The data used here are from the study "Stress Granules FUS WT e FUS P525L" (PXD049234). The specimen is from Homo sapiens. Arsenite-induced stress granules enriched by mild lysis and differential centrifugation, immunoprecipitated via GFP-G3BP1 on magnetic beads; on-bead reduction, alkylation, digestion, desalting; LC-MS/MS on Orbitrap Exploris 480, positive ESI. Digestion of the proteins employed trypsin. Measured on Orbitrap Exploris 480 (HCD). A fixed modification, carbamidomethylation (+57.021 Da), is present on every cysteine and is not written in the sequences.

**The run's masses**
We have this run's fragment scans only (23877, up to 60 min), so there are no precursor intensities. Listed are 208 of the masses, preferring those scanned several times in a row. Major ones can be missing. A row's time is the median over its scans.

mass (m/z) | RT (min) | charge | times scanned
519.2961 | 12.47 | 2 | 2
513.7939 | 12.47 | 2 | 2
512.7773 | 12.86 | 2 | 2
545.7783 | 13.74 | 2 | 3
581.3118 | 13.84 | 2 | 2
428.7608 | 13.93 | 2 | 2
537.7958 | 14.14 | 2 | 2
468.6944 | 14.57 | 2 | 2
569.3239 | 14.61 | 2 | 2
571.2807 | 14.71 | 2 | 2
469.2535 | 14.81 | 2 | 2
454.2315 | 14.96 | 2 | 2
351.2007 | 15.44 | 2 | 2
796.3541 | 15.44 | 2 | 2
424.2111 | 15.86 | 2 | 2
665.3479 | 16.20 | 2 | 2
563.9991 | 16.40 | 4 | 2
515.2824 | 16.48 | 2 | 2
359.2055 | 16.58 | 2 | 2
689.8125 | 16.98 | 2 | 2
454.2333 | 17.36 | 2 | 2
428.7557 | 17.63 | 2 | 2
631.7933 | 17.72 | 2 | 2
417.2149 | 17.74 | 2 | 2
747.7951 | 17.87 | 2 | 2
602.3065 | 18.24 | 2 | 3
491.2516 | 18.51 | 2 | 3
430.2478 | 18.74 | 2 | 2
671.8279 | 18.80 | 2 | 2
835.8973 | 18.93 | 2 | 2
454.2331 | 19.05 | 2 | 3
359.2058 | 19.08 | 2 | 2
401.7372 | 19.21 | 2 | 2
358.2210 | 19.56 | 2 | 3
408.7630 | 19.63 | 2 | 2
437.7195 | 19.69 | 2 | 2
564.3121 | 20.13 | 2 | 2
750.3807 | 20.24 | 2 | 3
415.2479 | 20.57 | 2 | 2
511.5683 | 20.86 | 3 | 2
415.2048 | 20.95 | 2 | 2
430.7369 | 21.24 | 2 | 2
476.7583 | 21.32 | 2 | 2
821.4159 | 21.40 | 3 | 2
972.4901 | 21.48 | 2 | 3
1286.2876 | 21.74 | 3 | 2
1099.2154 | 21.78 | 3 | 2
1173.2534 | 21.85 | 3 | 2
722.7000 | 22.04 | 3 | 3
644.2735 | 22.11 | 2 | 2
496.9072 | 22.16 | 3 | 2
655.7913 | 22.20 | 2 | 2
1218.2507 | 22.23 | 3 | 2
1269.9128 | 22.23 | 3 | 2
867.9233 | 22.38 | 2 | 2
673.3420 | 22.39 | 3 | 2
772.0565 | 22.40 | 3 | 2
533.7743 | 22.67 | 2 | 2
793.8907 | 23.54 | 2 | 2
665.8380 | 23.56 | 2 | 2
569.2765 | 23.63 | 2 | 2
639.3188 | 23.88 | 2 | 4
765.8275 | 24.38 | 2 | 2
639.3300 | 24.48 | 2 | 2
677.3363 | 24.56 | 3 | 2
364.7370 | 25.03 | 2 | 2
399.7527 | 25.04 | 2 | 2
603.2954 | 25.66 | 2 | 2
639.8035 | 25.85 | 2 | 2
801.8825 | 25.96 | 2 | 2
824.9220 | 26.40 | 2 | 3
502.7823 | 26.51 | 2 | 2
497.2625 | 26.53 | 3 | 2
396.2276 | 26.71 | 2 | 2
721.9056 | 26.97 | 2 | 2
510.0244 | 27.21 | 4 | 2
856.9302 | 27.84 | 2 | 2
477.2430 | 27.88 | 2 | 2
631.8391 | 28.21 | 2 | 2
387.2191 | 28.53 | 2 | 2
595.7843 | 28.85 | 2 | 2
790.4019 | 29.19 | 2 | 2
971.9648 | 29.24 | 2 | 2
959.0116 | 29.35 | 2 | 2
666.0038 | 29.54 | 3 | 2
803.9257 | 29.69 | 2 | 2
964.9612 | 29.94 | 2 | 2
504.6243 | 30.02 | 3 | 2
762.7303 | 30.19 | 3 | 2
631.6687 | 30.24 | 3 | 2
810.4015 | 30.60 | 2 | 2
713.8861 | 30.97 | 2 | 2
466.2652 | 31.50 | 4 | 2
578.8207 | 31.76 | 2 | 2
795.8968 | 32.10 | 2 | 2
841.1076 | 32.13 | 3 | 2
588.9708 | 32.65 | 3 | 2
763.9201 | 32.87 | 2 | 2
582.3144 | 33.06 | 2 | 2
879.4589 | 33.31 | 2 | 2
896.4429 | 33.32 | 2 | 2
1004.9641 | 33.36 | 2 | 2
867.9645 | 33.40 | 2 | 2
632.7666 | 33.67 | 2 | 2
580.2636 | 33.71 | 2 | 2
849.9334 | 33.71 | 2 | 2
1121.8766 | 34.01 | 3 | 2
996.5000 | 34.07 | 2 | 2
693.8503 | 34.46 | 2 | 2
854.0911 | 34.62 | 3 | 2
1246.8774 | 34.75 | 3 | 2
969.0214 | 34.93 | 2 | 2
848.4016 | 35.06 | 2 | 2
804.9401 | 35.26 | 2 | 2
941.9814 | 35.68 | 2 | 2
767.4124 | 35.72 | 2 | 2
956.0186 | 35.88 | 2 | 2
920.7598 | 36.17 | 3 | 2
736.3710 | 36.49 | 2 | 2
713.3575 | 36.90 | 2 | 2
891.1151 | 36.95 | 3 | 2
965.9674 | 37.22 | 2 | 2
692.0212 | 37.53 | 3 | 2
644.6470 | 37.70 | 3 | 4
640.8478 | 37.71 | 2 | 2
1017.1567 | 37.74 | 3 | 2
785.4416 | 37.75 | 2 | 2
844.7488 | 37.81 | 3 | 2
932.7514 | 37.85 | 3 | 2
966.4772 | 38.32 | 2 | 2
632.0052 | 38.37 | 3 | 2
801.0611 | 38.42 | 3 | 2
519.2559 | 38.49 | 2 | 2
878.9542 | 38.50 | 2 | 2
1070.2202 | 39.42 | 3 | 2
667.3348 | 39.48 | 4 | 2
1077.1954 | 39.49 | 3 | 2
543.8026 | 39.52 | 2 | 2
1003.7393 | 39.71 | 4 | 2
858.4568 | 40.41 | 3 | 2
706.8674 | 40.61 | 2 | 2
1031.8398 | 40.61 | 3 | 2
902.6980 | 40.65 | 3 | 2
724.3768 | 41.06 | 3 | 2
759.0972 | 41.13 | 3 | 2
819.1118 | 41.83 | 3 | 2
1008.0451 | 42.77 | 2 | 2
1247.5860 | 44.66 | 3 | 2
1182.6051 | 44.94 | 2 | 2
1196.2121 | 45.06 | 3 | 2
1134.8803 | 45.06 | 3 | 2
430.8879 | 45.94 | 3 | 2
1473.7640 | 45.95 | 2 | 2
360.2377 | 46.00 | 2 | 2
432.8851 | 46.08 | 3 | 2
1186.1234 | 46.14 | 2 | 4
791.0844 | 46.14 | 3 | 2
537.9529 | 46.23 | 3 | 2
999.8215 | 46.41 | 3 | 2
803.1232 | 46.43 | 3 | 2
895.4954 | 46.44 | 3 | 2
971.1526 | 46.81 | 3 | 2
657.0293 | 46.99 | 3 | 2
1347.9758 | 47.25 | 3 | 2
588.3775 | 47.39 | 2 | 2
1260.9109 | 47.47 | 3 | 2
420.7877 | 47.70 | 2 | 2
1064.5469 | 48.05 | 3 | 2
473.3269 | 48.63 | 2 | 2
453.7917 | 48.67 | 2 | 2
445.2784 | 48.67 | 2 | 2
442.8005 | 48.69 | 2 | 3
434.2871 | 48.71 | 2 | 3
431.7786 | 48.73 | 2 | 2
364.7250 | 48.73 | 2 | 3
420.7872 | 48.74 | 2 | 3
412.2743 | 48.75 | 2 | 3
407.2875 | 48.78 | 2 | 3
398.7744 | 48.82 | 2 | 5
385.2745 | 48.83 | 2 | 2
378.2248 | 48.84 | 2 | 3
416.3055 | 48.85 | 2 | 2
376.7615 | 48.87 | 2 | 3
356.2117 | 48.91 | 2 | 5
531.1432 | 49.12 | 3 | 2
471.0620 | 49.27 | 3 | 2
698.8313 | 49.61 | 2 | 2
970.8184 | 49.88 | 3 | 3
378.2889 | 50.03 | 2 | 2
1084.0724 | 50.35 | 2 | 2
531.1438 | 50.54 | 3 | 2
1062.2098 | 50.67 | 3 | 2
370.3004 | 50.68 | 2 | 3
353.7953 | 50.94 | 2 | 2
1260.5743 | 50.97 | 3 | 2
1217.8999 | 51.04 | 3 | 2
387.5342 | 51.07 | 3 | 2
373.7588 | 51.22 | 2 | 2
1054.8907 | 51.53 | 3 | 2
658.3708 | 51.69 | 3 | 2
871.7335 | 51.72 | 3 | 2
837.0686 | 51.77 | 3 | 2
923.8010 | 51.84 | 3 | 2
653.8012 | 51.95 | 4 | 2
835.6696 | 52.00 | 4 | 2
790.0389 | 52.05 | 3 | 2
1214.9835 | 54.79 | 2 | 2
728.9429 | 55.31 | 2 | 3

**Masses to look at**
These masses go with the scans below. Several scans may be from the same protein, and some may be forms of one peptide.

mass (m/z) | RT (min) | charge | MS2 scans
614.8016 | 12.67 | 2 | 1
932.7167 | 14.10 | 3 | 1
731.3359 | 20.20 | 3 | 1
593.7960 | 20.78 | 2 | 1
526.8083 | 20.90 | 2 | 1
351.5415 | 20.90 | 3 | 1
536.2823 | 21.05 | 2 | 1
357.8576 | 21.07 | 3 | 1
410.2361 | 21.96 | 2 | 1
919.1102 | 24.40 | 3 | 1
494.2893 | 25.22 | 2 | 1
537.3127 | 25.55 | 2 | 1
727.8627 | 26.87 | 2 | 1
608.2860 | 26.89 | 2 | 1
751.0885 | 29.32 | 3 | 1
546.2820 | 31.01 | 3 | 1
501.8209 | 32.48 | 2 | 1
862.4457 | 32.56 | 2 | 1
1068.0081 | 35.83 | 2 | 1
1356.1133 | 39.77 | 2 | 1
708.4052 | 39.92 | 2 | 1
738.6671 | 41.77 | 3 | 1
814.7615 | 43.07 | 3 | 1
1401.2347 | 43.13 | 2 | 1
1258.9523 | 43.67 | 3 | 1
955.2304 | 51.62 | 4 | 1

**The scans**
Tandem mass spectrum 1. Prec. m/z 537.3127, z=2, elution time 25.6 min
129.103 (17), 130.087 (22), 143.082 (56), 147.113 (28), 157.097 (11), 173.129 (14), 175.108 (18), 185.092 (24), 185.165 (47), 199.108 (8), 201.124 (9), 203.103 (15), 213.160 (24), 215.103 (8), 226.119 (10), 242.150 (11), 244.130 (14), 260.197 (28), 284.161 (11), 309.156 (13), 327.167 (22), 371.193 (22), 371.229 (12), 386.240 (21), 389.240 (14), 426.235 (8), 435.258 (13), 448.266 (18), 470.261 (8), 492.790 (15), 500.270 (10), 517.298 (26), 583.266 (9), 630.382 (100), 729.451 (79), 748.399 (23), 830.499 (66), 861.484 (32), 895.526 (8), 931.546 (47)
Ion assignments: y_5+ = 630.38, y_6+ = 729.45, y_7+ = 830.50, b_2+ = 143.08, y_8+ = 931.55, VL-CO internal = 185.17, y_2+ = 260.20, y_1+ = 147.11, y_4+ = 517.30, VL internal = 213.16, TT-H2O internal = 185.09, y_1-NH3+ = 130.09, LQE internal = 371.19, b_4-H2O+ = 327.17, TT-CO internal = 175.11, y_1-H2O+ = 129.10, TT internal = 203.10, y_9-H2O++ = 492.79, y_3+ = 389.24, TV-CO internal = 173.13, b_3+ = 244.13, y_3-H2O+ = 371.23, LQ internal = 242.15, b_3-H2O+ = 226.12, y_4-NH3+ = 500.27, TV internal = 201.12, b_5-H2O+ = 426.24, VLQE internal = 470.26
Putative peptide: AATTVLQELK [near certain]
From: Double-stranded RNA-binding protein Staufen homolog 2 (STAU2, Q9NUL3)

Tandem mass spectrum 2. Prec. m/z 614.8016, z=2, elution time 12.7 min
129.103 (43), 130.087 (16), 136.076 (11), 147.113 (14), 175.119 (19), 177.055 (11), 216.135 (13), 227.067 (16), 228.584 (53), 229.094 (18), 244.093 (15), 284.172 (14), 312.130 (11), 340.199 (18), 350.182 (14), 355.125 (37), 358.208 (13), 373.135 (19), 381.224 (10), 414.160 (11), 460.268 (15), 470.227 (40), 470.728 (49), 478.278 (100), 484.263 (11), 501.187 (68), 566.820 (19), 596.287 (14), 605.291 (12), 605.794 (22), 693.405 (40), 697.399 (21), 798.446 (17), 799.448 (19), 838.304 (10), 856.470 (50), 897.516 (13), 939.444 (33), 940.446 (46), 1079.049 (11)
Ion assignments: y_4+ = 478.28, y_7+ = 856.47, y_1-H2O+ = 129.10, y_6+ = 693.41, b_3-H2O+ = 355.13, precursor-H2O++ = 605.79, b_3+ = 373.14, y_1-NH3+ = 130.09, b_2-H2O+ = 227.07, y_4-H2O+ = 460.27, y_2+ = 284.17, y_1+ = 147.11, immonium Y = 136.08, y_3+ = 381.22
Putative peptide: EDQYSKPPHK [near certain]
From: Fibronectin type III domain-containing protein 3B (FNDC3B, Q53EP0)

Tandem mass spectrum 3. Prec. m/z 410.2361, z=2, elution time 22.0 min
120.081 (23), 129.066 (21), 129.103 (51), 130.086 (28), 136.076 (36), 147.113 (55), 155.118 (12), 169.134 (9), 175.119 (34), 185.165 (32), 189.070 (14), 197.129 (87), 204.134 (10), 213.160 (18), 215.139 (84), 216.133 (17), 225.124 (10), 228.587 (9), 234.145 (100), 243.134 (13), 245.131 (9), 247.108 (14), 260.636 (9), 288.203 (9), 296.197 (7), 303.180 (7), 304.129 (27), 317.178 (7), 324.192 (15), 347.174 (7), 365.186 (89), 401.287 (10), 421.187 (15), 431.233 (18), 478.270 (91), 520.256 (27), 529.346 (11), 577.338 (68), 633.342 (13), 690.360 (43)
Ion assignments: y_2+ = 234.15, y_4+ = 478.27, y_3+ = 365.19, a_2+ = 215.14, y_5+ = 577.34, y_1+ = 147.11, y_1-H2O+ = 129.10, IV-CO internal = 185.17, y_1-NH3+ = 130.09, VLMS internal = 431.23, IV internal = 213.16, y_2-H2O+ = 216.13, b_3-H2O+ = 324.19, b_2+ = 243.13, b_2-H2O+ = 225.12, LM internal = 245.13, y_3-H2O+ = 347.17
Putative peptide: EIVLMSK [near certain]
From: Chondroitin sulfate synthase 1 (CHSY1, Q86X52)
Looks chimeric with: MGLVMDR [z=2] - y_1+ = 175.12, b_2+ = 189.07, y_3+ = 421.19, y_4+ = 520.26, y_5+ = 633.34, y_6+ = 690.36

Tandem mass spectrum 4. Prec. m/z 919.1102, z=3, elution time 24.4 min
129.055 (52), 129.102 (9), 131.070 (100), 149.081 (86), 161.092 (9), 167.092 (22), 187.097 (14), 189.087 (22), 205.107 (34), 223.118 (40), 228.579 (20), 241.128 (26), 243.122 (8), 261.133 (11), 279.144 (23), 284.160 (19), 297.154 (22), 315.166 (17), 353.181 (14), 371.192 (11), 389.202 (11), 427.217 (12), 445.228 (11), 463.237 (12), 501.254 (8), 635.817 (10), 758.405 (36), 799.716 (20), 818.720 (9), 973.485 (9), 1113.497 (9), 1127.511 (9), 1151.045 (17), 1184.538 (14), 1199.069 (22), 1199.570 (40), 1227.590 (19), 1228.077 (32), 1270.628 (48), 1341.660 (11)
Ion assignments: y_12+ = 1270.63, y_23++ 13C = 1199.57, y_7+ = 758.41, QPA internal = 297.15, b_2+ = 189.09, y_23++ = 1199.07, b_3-H2O+ = 284.16, y_24++ = 1227.59, NIS internal = 315.17, y_13+ = 1341.66, y_7-NH3++ = 371.19, y_12++ = 635.82, y_1-H2O+ = 129.10, a_2+ = 161.09, y_24+++ = 818.72
Putative peptide: TSLGPGGSYQISEHAPEASQPAENISK [very likely]
From: A-kinase-interacting protein 1 (AKIP1, Q9NQ31)

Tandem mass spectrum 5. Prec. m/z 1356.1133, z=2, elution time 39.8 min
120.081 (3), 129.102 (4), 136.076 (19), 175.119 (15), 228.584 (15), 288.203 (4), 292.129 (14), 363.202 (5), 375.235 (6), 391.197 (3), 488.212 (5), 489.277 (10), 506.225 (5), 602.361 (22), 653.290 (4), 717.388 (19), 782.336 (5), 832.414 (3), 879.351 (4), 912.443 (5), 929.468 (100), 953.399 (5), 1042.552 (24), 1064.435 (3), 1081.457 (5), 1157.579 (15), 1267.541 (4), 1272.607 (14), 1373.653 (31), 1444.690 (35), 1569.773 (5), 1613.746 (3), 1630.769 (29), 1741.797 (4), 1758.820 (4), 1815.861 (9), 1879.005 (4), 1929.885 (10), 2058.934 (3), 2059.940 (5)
Ion assignments: y_8+ = 929.47, y_13+ = 1444.69, y_12+ = 1373.65, y_14+ = 1630.77, y_9+ = 1042.55, y_5+ = 602.36, y_6+ = 717.39, immonium Y = 136.08, y_1+ = 175.12, y_10+ = 1157.58, y_11+ = 1272.61, b_3+ = 292.13, y_17+ = 1929.89, y_4+ = 489.28, y_16+ = 1815.86, y_3+ = 375.24, a_4+ = 363.20, y_8-NH3+ = 912.44, b_9+ = 953.40, b_5+ = 506.23, b_5-H2O+ = 488.21, b_10+ = 1081.46, y_18+ 13C = 2059.94, b_7+ = 782.34, y_15+ = 1758.82, y_2+ = 288.20, b_6+ = 653.29, b_8-NH3+ = 879.35, y_15-NH3+ = 1741.80, b_11+ = 1267.54, y_18+ = 2058.93, b_10-NH3+ = 1064.44, y_7+ = 832.41, y_14-NH3+ = 1613.75, immonium F = 120.08, b_4+ = 391.20
Putative peptide: AGYVDFENGQWATDDIPDDLNSIR [near certain]
From: Double-stranded RNA-specific adenosine deaminase (ADAR, P55265)

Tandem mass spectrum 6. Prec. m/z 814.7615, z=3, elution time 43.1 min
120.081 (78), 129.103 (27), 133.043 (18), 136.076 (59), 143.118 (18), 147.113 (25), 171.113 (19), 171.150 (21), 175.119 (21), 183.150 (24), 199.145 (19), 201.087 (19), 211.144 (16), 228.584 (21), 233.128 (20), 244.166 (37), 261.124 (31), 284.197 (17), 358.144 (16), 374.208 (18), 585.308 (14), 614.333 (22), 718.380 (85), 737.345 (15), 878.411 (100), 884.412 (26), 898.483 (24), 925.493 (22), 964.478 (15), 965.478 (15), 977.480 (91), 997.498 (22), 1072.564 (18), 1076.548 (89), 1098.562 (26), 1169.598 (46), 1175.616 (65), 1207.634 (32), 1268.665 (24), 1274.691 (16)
Ion assignments: immonium F = 120.08, immonium Y = 136.08, y_2+ = 244.17, y_10+ = 1207.63, y_1-H2O+ = 129.10, y_7+ = 884.41, y_1+ = 147.11, y_8+ = 997.50, y_6+ = 737.35
Putative peptide: ANTVLGQQIYFPIIFSQYDPK [very likely]
From: Chondroitin sulfate synthase 1 (CHSY1, Q86X52)

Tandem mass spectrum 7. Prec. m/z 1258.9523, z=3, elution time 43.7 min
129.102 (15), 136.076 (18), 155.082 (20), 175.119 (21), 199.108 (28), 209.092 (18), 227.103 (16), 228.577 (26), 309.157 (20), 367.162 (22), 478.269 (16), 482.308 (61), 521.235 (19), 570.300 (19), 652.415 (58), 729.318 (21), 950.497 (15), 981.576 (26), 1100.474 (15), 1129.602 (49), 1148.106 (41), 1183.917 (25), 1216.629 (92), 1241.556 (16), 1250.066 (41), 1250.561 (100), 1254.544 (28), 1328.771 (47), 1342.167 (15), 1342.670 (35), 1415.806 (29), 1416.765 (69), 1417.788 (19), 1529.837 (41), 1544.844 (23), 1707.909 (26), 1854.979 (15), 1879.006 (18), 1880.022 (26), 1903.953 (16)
Ion assignments: y_4+ = 482.31, y_6+ = 652.42, y_12+ = 1328.77, y_20++ = 1148.11, y_23++ 13C = 1342.67, y_13+ = 1415.81, a_2+ = 199.11, y_15+ = 1707.91, y_9+ = 981.58, y_14+ = 1544.84, PGPD internal = 367.16, y_1+ = 175.12, b_8-H2O+ = 729.32, PGPG internal = 309.16, PGPGPD internal = 521.24, immonium Y = 136.08, b_2-H2O+ = 209.09, b_2+ = 227.10, y_23++ = 1342.17, y_16+ = 1854.98
Putative peptide: EPPGPGPDMTILCDPETLFYESPHLTLDGLPPLR [very likely]
From: Protein phosphatase 1 regulatory subunit 35 (PPP1R35, Q8TAP8)

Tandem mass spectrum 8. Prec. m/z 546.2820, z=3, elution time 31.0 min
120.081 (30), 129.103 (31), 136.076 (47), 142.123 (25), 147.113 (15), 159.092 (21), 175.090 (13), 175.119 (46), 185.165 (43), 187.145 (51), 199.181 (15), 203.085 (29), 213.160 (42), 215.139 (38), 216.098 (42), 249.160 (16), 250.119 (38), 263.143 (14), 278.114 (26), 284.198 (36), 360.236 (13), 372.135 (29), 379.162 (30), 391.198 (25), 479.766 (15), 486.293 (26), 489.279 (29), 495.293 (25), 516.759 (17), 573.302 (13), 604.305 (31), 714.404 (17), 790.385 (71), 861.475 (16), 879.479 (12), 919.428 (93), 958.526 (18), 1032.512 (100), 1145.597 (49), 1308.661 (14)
Ion assignments: y_8+ = 1032.51, y_7+ = 919.43, y_6+ = 790.39, a_2+ = 187.15, y_9+ = 1145.60, immonium Y = 136.08, y_1+ = 175.12, TN internal = 216.10, b_2+ = 215.14, NY-CO internal = 250.12, y_5+ = 604.31, TNY internal = 379.16, y_4+ = 489.28, NY internal = 278.11, NYL internal = 391.20, immonium W = 159.09, y_8++ = 516.76, y_10+ = 1308.66, y_3+ = 360.24, y_9++ = 573.30
Putative peptide: ITNYLLEWDEGKR [near certain]
From: Fibronectin type III domain-containing protein 3B (FNDC3B, Q53EP0)

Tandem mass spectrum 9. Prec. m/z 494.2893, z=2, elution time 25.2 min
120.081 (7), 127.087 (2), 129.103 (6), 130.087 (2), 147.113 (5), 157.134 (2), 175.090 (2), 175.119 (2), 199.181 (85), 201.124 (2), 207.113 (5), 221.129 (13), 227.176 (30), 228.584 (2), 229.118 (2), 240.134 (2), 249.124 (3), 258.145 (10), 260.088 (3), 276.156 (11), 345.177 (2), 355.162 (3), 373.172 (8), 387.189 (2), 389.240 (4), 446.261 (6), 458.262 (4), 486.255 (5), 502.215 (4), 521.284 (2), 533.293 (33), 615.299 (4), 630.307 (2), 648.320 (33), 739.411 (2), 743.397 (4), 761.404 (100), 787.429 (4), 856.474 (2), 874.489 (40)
Ion assignments: y_7+ = 761.40, a_2+ = 199.18, y_8+ = 874.49, y_6+ = 648.32, y_5+ = 533.29, b_2+ = 227.18, y_2+ = 276.16, y_2-H2O+ = 258.15, LDSG internal = 373.17, y_1-H2O+ = 129.10, y_4+ = 446.26, y_1+ = 147.11, y_7-H2O+ = 743.40, y_3+ = 389.24, DSG internal = 260.09, y_1-NH3+ = 130.09, SGLE internal = 387.19, LD-CO internal = 201.12, LD internal = 229.12, y_6-H2O+ = 630.31, y_8-H2O+ = 856.47
Putative peptide: ILLDSGLEK [near certain]
From: Kinesin-like protein KIF14 (KIF14, Q15058)

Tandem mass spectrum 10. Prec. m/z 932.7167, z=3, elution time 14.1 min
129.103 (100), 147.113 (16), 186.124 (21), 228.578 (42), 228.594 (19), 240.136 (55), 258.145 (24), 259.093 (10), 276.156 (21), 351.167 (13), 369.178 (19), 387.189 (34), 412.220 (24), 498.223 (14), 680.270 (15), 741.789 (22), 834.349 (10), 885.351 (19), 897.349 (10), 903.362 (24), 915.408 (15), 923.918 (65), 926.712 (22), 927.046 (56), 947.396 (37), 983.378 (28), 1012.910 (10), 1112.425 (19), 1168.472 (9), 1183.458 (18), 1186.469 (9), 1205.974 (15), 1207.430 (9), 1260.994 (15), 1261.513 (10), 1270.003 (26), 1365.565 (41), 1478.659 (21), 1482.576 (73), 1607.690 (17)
Ion assignments: y_1-H2O+ = 129.10, y_14+ = 1482.58, precursor-NH3+++ = 927.05, b_2-H2O+ = 240.14, y_18++ = 947.40, b_3+ = 387.19, y_9+ = 983.38, y_23++ = 1270.00, PEGK internal = 412.22, b_2+ = 258.15, b_7+ = 903.36, precursor-H2O+++ = 926.71, y_14++ = 741.79, y_2+ = 276.16, GK internal = 186.12, y_10+ = 1112.43, b_3-H2O+ = 369.18, b_7-H2O+ = 885.35, y_11+ = 1183.46, y_1+ = 147.11, b_23++ = 1260.99, y_6+ = 680.27, b_4-H2O+ = 498.22, y_16++ = 834.35, EE internal = 259.09, b_10-H2O+ = 1168.47, b_10+ = 1186.47
Putative peptide: EKEEEEEPEGKPSDAESSESSDDEK [near certain]
From: Nucleolar protein 10 (NOL10, Q9BSC4)

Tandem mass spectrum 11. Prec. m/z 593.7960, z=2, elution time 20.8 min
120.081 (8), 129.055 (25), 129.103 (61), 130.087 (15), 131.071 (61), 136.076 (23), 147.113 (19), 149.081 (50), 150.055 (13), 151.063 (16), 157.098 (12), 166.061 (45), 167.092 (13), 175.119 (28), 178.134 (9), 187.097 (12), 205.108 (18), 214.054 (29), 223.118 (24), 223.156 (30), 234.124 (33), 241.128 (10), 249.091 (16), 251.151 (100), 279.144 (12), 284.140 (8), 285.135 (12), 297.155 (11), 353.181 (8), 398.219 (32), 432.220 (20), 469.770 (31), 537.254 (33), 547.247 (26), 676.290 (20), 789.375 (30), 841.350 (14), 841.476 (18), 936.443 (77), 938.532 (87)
Ion assignments: b_2+ = 251.15, y_8+ = 936.44, y_1-H2O+ = 129.10, y_9++ = 537.25, b_3+ = 398.22, y_7+ = 789.38, a_2+ = 223.16, y_5+ = 547.25, y_4+ = 432.22, y_6+ = 676.29, y_1+ = 147.11, y_1-NH3+ = 130.09, immonium F = 120.08
Putative peptide: LHFLEN[Deamidated]GNNK [near certain]
From: Kinesin-like protein KIF14 (KIF14, Q15058)

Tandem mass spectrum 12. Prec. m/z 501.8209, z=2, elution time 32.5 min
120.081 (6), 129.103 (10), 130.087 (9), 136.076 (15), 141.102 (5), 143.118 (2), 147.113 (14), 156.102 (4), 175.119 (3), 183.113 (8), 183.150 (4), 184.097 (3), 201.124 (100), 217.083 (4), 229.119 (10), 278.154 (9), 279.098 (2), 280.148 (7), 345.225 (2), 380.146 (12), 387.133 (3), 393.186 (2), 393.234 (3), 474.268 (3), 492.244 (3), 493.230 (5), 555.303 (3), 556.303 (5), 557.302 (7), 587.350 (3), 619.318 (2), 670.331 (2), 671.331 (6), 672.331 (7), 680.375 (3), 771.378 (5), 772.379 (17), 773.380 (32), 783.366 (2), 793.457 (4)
Ion assignments: no assignments
Putative peptide: no peptide assigned

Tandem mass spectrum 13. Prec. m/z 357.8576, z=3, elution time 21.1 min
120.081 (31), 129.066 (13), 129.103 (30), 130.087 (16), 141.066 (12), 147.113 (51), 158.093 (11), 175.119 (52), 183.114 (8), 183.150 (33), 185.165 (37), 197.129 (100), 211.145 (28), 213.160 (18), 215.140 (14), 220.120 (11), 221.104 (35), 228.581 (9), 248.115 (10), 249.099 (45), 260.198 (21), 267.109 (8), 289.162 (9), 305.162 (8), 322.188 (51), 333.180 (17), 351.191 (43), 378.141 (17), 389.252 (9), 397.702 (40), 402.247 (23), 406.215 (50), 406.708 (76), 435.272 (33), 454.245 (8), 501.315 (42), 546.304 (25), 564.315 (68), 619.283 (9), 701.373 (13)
Ion assignments: y_6-NH3++ = 406.71, y_4+ = 564.32, y_1+ = 175.12, y_2+ = 322.19, y_6-H2O++ = 406.22, HE-H2O internal = 249.10, y_5++ = 351.19, y_3+ = 435.27, immonium F = 120.08, y_4-H2O+ = 546.30, a_2+ = 215.14, y_5+ = 701.37, y_1-NH3+ = 158.09, b_5-H2O+ = 619.28, HE internal = 267.11, y_2-NH3+ = 305.16
Putative peptide: ELQHELFR [near certain]
From: Kinesin-like protein KIF14 (KIF14, Q15058)

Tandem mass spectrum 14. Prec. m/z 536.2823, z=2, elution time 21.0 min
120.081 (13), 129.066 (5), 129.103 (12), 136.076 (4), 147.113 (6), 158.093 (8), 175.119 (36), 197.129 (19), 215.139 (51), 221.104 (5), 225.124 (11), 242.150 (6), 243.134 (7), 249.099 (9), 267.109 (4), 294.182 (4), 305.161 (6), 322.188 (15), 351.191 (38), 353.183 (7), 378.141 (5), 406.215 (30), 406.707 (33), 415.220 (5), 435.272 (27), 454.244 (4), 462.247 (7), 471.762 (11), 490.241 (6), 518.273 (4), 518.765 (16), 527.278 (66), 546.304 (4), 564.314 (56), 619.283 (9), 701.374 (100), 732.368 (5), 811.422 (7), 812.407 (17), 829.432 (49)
The same neutral mass as scan 13, at another charge and at about the same time. The peaks in common include that scan's y_1+, y_2+, y_3+, y_4+, y_5+ and y_5++.
Ion assignments: y_5+ = 701.37, precursor-H2O++ = 527.28, y_4+ = 564.31, a_2+ = 215.14, y_6+ = 829.43, y_5++ = 351.19, y_1+ = 175.12, y_6-NH3++ = 406.71, y_6-H2O++ = 406.22, y_3+ = 435.27, y_6-NH3+ = 812.41, y_2+ = 322.19, immonium F = 120.08, b_2-H2O+ = 225.12, y_7++ = 471.76, HE-H2O internal = 249.10, b_5-H2O+ = 619.28, y_1-NH3+ = 158.09, b_2+ = 243.13, y_6-H2O+ = 811.42, b_3-H2O+ = 353.18, LQ internal = 242.15, y_2-NH3+ = 305.16, b_4-H2O+ = 490.24, b_6-H2O+ = 732.37, y_6++ = 415.22, y_4-H2O+ = 546.30, HE internal = 267.11
Putative peptide: ELQHELFR [near certain]
From: Kinesin-like protein KIF14 (KIF14, Q15058)

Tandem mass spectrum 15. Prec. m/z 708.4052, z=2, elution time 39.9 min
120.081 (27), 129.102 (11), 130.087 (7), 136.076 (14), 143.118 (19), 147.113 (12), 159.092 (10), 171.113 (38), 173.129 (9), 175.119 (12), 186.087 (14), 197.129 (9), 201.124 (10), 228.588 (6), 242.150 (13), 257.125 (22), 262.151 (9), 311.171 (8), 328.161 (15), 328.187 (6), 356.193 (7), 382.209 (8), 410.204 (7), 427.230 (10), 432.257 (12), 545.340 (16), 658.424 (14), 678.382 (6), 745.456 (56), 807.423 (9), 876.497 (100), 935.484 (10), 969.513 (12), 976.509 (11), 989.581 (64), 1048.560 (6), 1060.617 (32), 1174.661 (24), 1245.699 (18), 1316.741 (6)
Ion assignments: y_8+ = 876.50, y_9+ = 989.58, y_7+ = 745.46, b_2+ = 171.11, y_10+ = 1060.62, y_11+ = 1174.66, AAN internal = 257.13, a_2+ = 143.12, y_12+ = 1245.70, y_5+ = 545.34, AANA internal = 328.16, AN internal = 186.09, y_6+ = 658.42, b_3+ = 242.15, y_4+ = 432.26, y_1+ = 175.12, b_5+ = 427.23, SL internal = 201.12, SL-CO internal = 173.13, y_2+ = 262.15, b_4+ = 356.19, b_5-NH3+ = 410.20, y_13+ = 1316.74
Putative peptide: VAANALMSLLAVSR [near certain]
From: Rotatin (RTTN, Q86VV8)

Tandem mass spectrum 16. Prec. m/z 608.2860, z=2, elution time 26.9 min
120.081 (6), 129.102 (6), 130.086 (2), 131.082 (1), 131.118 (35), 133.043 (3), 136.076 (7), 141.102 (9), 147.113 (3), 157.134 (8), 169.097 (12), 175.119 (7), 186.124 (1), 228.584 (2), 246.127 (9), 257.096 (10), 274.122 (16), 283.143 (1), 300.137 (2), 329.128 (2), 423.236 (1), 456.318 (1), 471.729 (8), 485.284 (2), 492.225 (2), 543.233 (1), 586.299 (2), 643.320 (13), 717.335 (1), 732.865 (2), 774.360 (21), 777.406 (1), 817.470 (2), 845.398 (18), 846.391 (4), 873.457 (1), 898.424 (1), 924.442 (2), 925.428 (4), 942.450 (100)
Ion assignments: y_8+ = 942.45, y_6+ = 774.36, y_7+ = 845.40, b_2+ = 274.12, y_5+ = 643.32, PA internal = 169.10, a_2+ = 246.13, PA-CO internal = 141.10, y_8++ = 471.73, immonium Y = 136.08, y_1+ = 175.12, immonium F = 120.08, y_8-NH3+ = 925.43, immonium C(cam) = 133.04, y_8-H2O+ = 924.44, CPA internal = 329.13, PAM internal = 300.14, y_4+ = 586.30, y_3+ = 423.24, y_9-NH3++ = 543.23
Putative peptide: LCPAMGYTFR [near certain]
From: Fibronectin type III domain-containing protein 3B (FNDC3B, Q53EP0)

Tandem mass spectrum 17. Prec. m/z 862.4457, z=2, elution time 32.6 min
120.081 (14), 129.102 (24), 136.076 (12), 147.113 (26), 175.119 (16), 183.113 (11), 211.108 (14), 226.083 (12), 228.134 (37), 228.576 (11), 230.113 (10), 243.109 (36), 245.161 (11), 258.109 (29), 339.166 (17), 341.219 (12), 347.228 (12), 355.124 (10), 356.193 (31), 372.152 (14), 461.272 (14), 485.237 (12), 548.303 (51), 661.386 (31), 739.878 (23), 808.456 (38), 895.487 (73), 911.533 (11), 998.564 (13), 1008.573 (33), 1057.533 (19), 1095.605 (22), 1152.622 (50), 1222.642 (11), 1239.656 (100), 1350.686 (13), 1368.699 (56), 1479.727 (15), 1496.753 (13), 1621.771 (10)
Ion assignments: y_12+ = 1239.66, y_8+ = 895.49, y_13+ = 1368.70, y_5+ = 548.30, y_11+ = 1152.62, y_7+ = 808.46, b_2+ = 228.13, NQ internal = 243.11, y_9+ = 1008.57, y_6+ = 661.39, b_3+ = 356.19, QE internal = 258.11, y_1+ = 147.11, y_1-H2O+ = 129.10, y_14-H2O++ = 739.88, y_10+ = 1095.61, b_3-NH3+ = 339.17, y_14-NH3+ = 1479.73, immonium F = 120.08, y_4+ = 461.27, b_2-NH3+ = 211.11, NQE internal = 372.15, y_14+ = 1496.75, y_13-H2O+ = 1350.69, b_4+ = 485.24, y_3+ = 347.23, y_12-NH3+ = 1222.64, QE-CO internal = 230.11
Putative peptide: INQESGSLSFLSNSLK [near certain]
From: Chondroitin sulfate synthase 1 (CHSY1, Q86X52)

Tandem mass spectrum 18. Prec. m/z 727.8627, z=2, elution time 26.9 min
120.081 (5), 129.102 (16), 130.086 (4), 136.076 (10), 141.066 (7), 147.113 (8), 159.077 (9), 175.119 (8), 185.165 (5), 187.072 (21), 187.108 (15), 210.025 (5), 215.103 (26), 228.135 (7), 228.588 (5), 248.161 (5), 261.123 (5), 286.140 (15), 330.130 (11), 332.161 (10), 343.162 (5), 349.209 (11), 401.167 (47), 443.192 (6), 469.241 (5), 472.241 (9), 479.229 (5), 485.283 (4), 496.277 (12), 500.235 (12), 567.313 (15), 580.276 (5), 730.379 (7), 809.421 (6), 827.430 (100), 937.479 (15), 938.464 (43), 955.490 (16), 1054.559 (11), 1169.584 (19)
Ion assignments: y_7+ = 827.43, b_4+ = 401.17, y_8-NH3+ = 938.46, DV internal = 215.10, b_2+ = 187.07, y_10+ = 1169.58, y_1-H2O+ = 129.10, y_8+ = 955.49, y_5+ = 567.31, y_8-H2O+ = 937.48, DV-CO internal = 187.11, b_3+ = 286.14, b_5+ = 500.24, y_4+ = 496.28, y_3+ = 349.21, DVD internal = 330.13, y_9+ = 1054.56, PYA internal = 332.16, immonium Y = 136.08, a_5+ = 472.24, a_2+ = 159.08, y_1+ = 147.11, VQ internal = 228.14, y_6+ = 730.38, y_7-H2O+ = 809.42, y_2+ = 248.16, y_8-H2O++ = 469.24, immonium F = 120.08, DVQ internal = 343.16, PYAF internal = 479.23, PYAFT internal = 580.28, PY internal = 261.12, y_1-NH3+ = 130.09
Putative peptide: ADVDVQPYAFTTK [near certain]
From: GTP-binding protein 4 (GTPBP4, Q9BZE4)

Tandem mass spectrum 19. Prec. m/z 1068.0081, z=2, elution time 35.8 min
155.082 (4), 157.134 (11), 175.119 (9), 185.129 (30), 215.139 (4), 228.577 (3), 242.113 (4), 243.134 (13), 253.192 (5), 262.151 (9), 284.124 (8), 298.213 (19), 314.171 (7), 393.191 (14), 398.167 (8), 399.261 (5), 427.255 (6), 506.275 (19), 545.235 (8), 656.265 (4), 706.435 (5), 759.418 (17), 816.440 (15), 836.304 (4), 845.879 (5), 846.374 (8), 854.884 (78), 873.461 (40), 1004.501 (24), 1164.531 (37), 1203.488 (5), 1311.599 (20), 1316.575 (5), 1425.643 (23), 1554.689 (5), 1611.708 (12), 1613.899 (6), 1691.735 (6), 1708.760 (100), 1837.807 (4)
Ion assignments: y_16+ = 1708.76, y_16++ = 854.88, y_9+ = 873.46, y_11+ = 1164.53, b_2+ = 185.13, y_10+ = 1004.50, y_13+ = 1425.64, y_12+ = 1311.60, b_3+ = 298.21, y_4+ = 506.28, y_7+ = 759.42, y_8+ = 816.44, y_3+ = 393.19, LE internal = 243.13, y_15+ = 1611.71, a_2+ = 157.13, y_1+ = 175.12, y_2+ = 262.15, EPG internal = 284.12, PGEN internal = 398.17, PGENF internal = 545.24, y_16-NH3++ = 846.37, ALE internal = 314.17, y_16-NH3+ = 1691.74, b_4+ = 427.26, a_4+ = 399.26, y_14+ = 1554.69, y_16-H2O++ = 845.88, y_17+ = 1837.81, LE-CO internal = 215.14, PG internal = 155.08
Putative peptide: LALEPGENFCMGGPGVIMSR [near certain]
From: Chondroitin sulfate synthase 1 (CHSY1, Q86X52)

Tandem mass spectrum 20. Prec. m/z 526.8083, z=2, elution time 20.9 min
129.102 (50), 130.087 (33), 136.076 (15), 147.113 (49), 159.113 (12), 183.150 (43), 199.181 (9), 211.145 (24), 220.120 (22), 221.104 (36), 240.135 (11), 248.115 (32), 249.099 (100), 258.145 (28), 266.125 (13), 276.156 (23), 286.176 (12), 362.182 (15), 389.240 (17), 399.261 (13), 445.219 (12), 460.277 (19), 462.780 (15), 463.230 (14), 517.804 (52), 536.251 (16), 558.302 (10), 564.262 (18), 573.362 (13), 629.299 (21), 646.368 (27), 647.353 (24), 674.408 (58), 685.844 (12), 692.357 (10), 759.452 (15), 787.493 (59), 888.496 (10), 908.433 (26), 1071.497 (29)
Ion assignments: b_2-NH3+ = 249.10, y_7+ = 787.49, y_6+ = 674.41, precursor-H2O++ = 517.80, y_1-H2O+ = 129.10, y_1+ = 147.11, y_1-NH3+ = 130.09, b_2-H2O+ = 248.12, y_2-H2O+ = 258.15, b_6-H2O+ = 646.37, b_6-NH3+ = 647.35, y_2+ = 276.16, y_4+ = 460.28, y_3+ = 389.24, y_8++ = 462.78, b_7-H2O+ = 759.45, b_3-NH3+ = 362.18, b_4-NH3+ = 463.23, ITLA internal = 399.26, y_5+ = 573.36, b_2+ = 266.13, TLA internal = 286.18, b_8-H2O+ = 888.50
Putative peptide: QHITLALEK [near certain]
From: MICOS complex subunit MIC60 (IMMT, Q16891)

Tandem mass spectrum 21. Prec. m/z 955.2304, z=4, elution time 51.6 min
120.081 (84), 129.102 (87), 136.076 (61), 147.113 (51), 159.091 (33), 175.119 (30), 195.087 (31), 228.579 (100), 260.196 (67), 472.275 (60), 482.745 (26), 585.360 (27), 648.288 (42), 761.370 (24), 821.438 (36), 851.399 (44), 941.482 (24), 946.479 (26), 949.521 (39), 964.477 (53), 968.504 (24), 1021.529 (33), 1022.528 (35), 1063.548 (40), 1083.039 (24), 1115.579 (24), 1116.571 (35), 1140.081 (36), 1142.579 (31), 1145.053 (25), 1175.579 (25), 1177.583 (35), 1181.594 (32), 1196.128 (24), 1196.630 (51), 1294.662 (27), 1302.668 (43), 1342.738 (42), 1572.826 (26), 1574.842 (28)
Ion assignments: no assignments
Putative peptide: unidentified

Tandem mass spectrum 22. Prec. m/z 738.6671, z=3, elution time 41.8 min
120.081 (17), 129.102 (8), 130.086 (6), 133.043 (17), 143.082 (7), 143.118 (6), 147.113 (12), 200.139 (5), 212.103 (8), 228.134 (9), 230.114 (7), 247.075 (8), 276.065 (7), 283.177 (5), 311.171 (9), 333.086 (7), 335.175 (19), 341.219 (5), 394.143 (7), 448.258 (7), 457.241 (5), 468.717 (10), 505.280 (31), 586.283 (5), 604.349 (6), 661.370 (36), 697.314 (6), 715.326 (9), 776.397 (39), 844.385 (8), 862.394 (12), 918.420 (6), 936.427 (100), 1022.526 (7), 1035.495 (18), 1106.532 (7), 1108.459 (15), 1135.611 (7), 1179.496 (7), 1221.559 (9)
Ion assignments: y_9+ = 936.43, y_8+ = 776.40, y_7+ = 661.37, y_5+ = 505.28, y_3+ = 335.18, y_10+ = 1035.50, immonium C(cam) = 133.04, immonium F = 120.08, b_10+ = 1108.46, y_1+ = 147.11, b_8+ = 862.39, y_9++ = 468.72, b_7+ = 715.33, y_12+ = 1221.56, VQ internal = 228.13, b_4-H2O+ = 311.17, b_3-H2O+ = 212.10, y_1-H2O+ = 129.10, MD internal = 247.08, b_8-H2O+ = 844.39, CD internal = 276.07, b_11+ = 1179.50, b_3+ = 230.11, b_2+ = 143.08, CDG internal = 333.09, FMD internal = 394.14, y_11+ = 1106.53, y_4+ = 448.26, y_9-H2O+ = 918.42, y_1-NH3+ = 130.09, y_6+ = 604.35, b_7-H2O+ = 697.31, b_6+ = 586.28, b_5+ = 457.24, VQ-CO internal = 200.14
Putative peptide: AASVQEEFMDAVCDGVGLGMK [near certain]
From: Kinesin-like protein KIF14 (KIF14, Q15058)

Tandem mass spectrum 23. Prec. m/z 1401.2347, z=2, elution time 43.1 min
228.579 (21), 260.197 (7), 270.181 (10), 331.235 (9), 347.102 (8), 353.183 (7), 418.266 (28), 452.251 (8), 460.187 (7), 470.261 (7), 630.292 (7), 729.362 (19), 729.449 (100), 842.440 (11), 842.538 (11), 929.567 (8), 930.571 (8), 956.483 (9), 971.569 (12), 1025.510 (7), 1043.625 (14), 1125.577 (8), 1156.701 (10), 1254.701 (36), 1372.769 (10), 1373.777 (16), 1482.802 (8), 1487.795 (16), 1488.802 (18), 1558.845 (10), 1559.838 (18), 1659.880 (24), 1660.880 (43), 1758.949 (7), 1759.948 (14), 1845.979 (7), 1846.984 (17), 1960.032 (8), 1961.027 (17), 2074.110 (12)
Ion assignments: y_7+ = 729.45, y_16+ 13C = 1660.88, y_4+ = 418.27, y_16+ = 1659.88, b_7+ = 729.36, y_14+ 13C = 1488.80, y_15+ 13C = 1559.84, y_19+ 13C = 1961.03, y_13+ 13C = 1373.78, y_14+ = 1487.80, y_17+ 13C = 1759.95, y_8+ = 842.54, b_8+ = 842.44, b_3+ = 270.18, y_13+ = 1372.77, y_15+ = 1558.85, y_11+ = 1156.70, b_9+ = 956.48, y_3+ = 331.24, y_9+ 13C = 930.57, y_9+ = 929.57, y_19+ = 1960.03, DCA internal = 347.10, b_11-NH3+ = 1125.58, y_2+ = 260.20, PTISA internal = 470.26, b_10-H2O+ = 1025.51, y_18+ = 1845.98, LDCA internal = 460.19, y_17+ = 1758.95
Putative peptide: VGLLDCALNSVTADSEINSLPTISALK [near certain]
From: Nucleolar protein 10 (NOL10, Q9BSC4)

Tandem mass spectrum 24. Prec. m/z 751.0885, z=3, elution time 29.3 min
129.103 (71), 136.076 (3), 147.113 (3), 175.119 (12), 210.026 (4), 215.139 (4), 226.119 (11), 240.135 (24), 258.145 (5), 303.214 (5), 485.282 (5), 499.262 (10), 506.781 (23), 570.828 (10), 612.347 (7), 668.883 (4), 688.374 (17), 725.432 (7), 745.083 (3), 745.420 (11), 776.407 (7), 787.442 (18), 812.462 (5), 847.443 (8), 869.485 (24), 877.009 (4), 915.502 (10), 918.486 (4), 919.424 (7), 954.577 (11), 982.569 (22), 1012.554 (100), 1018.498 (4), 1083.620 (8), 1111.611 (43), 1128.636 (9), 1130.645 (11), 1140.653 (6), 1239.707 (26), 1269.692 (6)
Ion assignments: y_9+ = 1012.55, b_10+ = 1111.61, b_11+ = 1239.71, b_8+ = 869.49, EK-H2O internal = 240.14, y_9++ = 506.78, b_9+ = 982.57, y_7+ = 787.44, y_6+ = 688.37, y_1+ = 175.12, a_9+ = 954.58, PQ internal = 226.12, precursor-NH3+++ = 745.42, y_10++ = 570.83, y_8+ = 915.50, b_4+ = 499.26, a_10+ = 1083.62, b_6+ = 725.43, b_5+ = 612.35, y_10+ = 1140.65, y_11+ = 1269.69, b_7+ = 812.46, EK internal = 258.15, b_12++ = 668.88, y_16++ = 877.01, precursor-H2O+++ = 745.08
Putative peptide: RVQDILSGIEKPQVSNIQAR [near certain]
From: Fibronectin type III domain-containing protein 3B (FNDC3B, Q53EP0)

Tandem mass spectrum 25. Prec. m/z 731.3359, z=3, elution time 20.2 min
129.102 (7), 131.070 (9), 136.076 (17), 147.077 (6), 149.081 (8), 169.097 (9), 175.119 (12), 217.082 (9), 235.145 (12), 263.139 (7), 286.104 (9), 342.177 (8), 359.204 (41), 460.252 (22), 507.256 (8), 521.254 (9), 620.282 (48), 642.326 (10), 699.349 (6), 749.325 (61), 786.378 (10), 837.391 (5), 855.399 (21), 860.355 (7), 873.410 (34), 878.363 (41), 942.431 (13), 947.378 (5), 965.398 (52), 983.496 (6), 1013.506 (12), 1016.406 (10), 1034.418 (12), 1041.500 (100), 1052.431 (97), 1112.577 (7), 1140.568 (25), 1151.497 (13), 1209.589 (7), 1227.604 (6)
Ion assignments: b_10+ = 1041.50, y_9+ = 1052.43, y_6+ = 749.33, y_8+ = 965.40, y_5+ = 620.28, y_7+ = 878.36, y_3+ = 359.20, b_8+ = 873.41, b_11+ = 1140.57, y_4+ = 460.25, b_8-H2O+ = 855.40, immonium Y = 136.08, y_10+ = 1151.50, a_10+ = 1013.51, y_9-H2O+ = 1034.42, y_1+ = 175.12, a_2+ = 235.15, b_7+ = 786.38, b_5+ = 642.33, PA internal = 169.10, SE internal = 217.08, b_10++ = 521.25, y_3-NH3+ = 342.18, b_12-H2O+ = 1209.59, y_7-H2O+ = 860.36, a_11+ = 1112.58, b_2+ = 263.14, b_6+ = 699.35, b_12+ = 1227.60
Putative peptide: VYELHGSSPAVSSEECTPSR [near certain]
From: Kinesin-like protein KIF14 (KIF14, Q15058)

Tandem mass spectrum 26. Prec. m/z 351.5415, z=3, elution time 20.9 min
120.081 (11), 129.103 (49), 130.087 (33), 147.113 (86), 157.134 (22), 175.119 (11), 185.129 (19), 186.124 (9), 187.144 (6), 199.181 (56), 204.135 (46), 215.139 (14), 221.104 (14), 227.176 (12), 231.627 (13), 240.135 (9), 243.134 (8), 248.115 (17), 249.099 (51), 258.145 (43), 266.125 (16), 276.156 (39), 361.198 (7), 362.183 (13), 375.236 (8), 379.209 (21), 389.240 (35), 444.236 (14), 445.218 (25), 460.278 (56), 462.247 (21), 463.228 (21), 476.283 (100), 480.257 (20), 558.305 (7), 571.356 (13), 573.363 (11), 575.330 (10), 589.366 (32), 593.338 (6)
The same neutral mass as scan 20, at another charge and at about the same time. Shared peaks include scan 20's b_2+, y_1+, y_2+, y_3+, y_4+ and y_5+.
Ion assignments: y_1+ = 147.11, y_4+ = 460.28, b_2-NH3+ = 249.10, y_1-H2O+ = 129.10, y_2-H2O+ = 258.15, y_2+ = 276.16, y_3+ = 389.24, y_1-NH3+ = 130.09, LA-CO internal = 157.13, b_4-H2O+ = 462.25, b_4-NH3+ = 463.23, b_3+ = 379.21, b_4+ = 480.26, LA internal = 185.13, b_2-H2O+ = 248.12, b_2+ = 266.13, IT internal = 215.14, b_3-NH3+ = 362.18, b_4-H2O++ = 231.63, y_5+ = 573.36, b_5-H2O+ = 575.33, LE internal = 243.13, b_3-H2O+ = 361.20, b_5+ = 593.34, IT-CO internal = 187.14
Putative peptide: QHITLALEK [near certain]
From: MICOS complex subunit MIC60 (IMMT, Q16891)

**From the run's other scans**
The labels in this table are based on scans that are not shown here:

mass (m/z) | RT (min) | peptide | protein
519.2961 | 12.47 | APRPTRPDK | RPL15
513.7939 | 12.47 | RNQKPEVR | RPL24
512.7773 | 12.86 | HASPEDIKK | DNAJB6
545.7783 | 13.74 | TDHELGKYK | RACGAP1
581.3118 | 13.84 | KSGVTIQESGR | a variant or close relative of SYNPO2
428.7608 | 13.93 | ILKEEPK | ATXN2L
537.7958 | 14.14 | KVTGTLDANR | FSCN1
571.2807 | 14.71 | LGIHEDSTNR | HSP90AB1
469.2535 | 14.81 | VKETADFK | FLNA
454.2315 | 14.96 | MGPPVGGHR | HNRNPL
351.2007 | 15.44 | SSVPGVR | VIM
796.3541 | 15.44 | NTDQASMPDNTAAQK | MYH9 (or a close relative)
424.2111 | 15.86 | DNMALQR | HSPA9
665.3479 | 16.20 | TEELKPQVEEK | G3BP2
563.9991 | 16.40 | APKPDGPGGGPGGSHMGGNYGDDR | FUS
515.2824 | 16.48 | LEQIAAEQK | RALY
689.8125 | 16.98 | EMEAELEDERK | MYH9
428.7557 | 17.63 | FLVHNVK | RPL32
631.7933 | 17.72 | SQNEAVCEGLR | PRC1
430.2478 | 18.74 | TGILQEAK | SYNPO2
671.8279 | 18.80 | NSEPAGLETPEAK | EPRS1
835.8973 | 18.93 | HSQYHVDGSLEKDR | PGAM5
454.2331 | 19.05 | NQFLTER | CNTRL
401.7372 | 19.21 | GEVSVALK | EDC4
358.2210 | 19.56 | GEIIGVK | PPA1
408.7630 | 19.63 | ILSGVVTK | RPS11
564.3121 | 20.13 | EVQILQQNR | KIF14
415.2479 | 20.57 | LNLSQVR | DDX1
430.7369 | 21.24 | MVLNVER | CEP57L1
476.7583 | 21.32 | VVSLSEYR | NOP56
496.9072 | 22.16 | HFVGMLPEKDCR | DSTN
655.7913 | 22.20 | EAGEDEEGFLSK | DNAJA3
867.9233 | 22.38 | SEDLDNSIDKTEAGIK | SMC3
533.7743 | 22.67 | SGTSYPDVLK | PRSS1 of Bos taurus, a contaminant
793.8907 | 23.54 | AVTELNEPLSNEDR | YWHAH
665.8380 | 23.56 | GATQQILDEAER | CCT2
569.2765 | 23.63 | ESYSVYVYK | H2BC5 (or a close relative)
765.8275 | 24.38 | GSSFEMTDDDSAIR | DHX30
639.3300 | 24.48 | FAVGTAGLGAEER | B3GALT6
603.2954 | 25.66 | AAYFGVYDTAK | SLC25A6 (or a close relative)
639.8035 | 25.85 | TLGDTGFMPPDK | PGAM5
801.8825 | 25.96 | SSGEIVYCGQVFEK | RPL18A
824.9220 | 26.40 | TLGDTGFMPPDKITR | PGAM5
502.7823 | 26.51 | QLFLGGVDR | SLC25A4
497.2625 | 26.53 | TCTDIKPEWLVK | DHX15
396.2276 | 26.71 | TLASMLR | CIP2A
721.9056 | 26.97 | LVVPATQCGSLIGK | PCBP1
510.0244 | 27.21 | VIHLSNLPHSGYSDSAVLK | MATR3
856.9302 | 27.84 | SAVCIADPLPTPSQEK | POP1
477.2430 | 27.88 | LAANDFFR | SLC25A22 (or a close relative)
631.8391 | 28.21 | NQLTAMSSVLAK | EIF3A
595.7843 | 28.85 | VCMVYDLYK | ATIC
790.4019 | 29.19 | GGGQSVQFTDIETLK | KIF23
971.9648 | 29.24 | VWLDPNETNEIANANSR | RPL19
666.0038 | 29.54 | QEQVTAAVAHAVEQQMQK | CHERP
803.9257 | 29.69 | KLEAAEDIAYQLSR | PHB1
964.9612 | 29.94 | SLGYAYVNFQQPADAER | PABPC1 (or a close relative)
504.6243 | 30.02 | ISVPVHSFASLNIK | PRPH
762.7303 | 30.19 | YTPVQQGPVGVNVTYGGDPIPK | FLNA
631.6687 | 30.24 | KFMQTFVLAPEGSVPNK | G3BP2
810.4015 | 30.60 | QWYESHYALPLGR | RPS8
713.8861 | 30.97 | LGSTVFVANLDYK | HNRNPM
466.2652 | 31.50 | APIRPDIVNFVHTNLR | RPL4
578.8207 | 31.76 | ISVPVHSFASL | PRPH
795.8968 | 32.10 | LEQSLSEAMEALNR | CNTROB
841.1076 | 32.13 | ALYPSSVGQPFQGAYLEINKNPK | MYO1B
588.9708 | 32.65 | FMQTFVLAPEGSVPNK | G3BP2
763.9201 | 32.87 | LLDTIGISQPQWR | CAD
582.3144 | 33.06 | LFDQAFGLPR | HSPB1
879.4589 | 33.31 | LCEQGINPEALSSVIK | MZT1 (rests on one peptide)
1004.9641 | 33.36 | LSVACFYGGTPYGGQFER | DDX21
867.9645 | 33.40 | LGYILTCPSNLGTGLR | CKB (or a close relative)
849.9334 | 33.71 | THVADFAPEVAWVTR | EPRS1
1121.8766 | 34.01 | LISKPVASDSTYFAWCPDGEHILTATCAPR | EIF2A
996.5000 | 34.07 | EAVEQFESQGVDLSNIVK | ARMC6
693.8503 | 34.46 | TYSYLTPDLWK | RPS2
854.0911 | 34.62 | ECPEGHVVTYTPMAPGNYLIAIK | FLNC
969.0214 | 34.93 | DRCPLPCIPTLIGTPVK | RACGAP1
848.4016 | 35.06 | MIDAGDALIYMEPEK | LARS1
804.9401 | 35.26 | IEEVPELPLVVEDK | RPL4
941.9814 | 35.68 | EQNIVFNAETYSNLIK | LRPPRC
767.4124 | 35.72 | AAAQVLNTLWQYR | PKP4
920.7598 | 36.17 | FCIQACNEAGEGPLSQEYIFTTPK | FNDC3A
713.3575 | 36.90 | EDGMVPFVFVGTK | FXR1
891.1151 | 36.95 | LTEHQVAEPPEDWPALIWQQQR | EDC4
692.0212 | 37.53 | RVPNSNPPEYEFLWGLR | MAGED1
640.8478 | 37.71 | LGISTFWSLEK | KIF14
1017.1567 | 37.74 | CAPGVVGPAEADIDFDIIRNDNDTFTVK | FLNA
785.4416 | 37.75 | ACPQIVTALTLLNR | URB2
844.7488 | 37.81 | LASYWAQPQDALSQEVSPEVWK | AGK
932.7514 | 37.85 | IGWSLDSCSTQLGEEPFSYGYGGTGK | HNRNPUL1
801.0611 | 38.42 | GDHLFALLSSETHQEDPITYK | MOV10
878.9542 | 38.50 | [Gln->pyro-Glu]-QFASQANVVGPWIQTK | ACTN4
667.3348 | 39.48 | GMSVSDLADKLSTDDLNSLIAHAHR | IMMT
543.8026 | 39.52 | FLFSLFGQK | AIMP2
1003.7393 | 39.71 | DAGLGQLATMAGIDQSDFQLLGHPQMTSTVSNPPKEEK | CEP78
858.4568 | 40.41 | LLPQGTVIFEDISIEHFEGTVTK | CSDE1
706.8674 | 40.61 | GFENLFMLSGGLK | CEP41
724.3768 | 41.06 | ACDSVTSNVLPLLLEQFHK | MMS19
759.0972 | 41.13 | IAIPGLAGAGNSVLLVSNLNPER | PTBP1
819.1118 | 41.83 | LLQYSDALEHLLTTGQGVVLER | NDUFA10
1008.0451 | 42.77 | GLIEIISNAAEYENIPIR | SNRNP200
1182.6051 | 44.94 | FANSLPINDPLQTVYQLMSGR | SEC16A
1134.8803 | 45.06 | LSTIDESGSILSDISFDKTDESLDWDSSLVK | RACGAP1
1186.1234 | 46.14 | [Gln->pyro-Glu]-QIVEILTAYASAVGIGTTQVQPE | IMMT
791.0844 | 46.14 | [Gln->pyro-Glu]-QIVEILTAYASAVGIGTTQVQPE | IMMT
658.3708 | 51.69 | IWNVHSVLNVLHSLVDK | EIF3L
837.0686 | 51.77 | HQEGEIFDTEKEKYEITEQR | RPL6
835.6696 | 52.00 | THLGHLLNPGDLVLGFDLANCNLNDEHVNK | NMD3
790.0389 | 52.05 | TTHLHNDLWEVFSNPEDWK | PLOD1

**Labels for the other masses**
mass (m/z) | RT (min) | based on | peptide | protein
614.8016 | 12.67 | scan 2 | EDQYSKPPHK | FNDC3B
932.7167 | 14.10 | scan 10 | EKEEEEEPEGKPSDAESSESSDDEK | NOL10
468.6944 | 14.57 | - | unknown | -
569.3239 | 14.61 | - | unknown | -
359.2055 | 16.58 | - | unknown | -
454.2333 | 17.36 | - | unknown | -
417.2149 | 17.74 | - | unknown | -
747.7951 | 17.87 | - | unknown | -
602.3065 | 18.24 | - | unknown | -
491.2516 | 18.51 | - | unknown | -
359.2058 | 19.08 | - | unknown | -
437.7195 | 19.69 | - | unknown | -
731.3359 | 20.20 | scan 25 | VYELHGSSPAVSSEECTPSR | KIF14
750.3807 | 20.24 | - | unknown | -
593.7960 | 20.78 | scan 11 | LHFLEN[Deamidated]GNNK | KIF14
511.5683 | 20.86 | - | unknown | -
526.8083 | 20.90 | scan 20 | QHITLALEK | IMMT
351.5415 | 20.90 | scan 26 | QHITLALEK | IMMT
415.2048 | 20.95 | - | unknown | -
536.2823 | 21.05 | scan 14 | ELQHELFR | KIF14
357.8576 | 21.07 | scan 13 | ELQHELFR | KIF14
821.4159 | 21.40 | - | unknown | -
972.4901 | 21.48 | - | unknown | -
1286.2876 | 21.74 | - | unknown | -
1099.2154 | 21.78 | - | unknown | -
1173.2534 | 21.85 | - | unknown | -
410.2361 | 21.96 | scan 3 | EIVLMSK | CHSY1
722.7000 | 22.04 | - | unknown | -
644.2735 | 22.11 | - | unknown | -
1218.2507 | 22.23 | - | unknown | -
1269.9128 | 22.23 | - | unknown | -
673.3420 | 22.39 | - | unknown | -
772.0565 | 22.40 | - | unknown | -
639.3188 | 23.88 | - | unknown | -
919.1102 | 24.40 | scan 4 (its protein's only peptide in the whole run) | TSLGPGGSYQISEHAPEASQPAENISK | AKIP1 (rests on one peptide)
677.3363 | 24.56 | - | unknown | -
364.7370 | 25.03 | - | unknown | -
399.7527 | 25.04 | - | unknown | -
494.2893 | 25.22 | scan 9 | ILLDSGLEK | KIF14
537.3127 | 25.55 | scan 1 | AATTVLQELK | STAU2
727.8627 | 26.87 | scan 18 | ADVDVQPYAFTTK | GTPBP4
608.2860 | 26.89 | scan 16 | LCPAMGYTFR | FNDC3B
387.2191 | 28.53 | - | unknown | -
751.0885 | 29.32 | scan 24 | RVQDILSGIEKPQVSNIQAR | FNDC3B
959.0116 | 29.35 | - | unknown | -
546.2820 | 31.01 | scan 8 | ITNYLLEWDEGKR | FNDC3B
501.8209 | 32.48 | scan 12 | unknown | -
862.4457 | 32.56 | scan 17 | INQESGSLSFLSNSLK | CHSY1
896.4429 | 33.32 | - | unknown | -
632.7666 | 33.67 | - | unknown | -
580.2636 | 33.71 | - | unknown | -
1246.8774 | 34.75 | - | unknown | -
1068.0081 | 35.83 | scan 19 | LALEPGENFCMGGPGVIMSR | CHSY1
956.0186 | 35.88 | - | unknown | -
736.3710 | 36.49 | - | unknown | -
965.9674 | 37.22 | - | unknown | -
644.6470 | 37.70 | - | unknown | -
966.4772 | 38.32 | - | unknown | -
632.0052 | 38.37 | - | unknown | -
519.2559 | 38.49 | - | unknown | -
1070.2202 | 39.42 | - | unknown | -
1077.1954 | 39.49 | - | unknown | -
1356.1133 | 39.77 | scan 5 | AGYVDFENGQWATDDIPDDLNSIR | ADAR
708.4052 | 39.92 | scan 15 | VAANALMSLLAVSR | RTTN
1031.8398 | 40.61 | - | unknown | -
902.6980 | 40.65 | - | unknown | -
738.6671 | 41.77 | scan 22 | AASVQEEFMDAVCDGVGLGMK | KIF14
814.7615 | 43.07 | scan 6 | ANTVLGQQIYFPIIFSQYDPK | CHSY1
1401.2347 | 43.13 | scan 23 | VGLLDCALNSVTADSEINSLPTISALK | NOL10
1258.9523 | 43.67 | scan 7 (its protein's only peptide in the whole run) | EPPGPGPDMTILCDPETLFYESPHLTLDGLPPLR | PPP1R35 (rests on one peptide)
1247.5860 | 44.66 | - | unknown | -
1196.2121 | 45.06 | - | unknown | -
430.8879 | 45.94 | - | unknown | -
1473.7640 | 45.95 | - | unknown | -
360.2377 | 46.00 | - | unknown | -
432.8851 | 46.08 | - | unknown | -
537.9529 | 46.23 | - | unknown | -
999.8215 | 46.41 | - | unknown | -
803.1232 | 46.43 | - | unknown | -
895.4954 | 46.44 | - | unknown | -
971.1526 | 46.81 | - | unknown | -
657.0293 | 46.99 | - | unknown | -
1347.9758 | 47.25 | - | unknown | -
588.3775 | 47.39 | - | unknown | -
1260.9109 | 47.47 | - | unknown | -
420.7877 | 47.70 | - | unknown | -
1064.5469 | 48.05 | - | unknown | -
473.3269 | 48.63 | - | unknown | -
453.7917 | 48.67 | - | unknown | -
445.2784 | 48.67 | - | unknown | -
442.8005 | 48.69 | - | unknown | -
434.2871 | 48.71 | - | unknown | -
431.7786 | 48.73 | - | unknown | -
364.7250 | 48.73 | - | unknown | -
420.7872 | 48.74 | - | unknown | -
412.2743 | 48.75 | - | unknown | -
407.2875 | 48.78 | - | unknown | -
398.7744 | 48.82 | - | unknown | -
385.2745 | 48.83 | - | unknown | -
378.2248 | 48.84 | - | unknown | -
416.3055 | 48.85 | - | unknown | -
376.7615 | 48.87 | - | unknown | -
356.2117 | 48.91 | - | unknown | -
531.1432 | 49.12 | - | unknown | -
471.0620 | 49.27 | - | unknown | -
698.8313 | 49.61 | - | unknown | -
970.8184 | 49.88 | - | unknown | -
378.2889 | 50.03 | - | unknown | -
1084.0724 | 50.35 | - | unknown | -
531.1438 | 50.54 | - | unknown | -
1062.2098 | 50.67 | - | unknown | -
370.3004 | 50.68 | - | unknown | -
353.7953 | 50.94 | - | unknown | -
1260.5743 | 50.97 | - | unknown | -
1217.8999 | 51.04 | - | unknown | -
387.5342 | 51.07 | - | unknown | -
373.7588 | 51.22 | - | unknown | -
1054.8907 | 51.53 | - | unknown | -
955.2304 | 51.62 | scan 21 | unknown | -
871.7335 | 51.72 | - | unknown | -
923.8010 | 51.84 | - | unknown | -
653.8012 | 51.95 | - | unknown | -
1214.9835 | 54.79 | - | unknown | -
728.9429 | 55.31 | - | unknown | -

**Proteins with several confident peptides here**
- Scans 2, 8, 16 and 24: 4 peptides of Fibronectin type III domain-containing protein 3B (FNDC3B, Q53EP0). These scans cover residues 184-193, 271-290, 409-421 and 441-450 of its 1204 residues.
- Scans 3, 6, 17 and 19: 4 peptides of Chondroitin sulfate synthase 1 (CHSY1, Q86X52). These scans cover residues 210-229, 337-343, 497-512 and 646-666 of its 802 residues.
- Scans 9, 11, 13, 14, 22 and 25: 5 peptides of Kinesin-like protein KIF14 (KIF14, Q15058). These scans cover residues 1396-1435, 1438-1445 and 1625-1644 of its 1648 residues.
- Scans 10 and 23: 2 peptides of Nucleolar protein 10 (NOL10, Q9BSC4). These scans cover residues 211-237 and 531-555 of its 688 residues.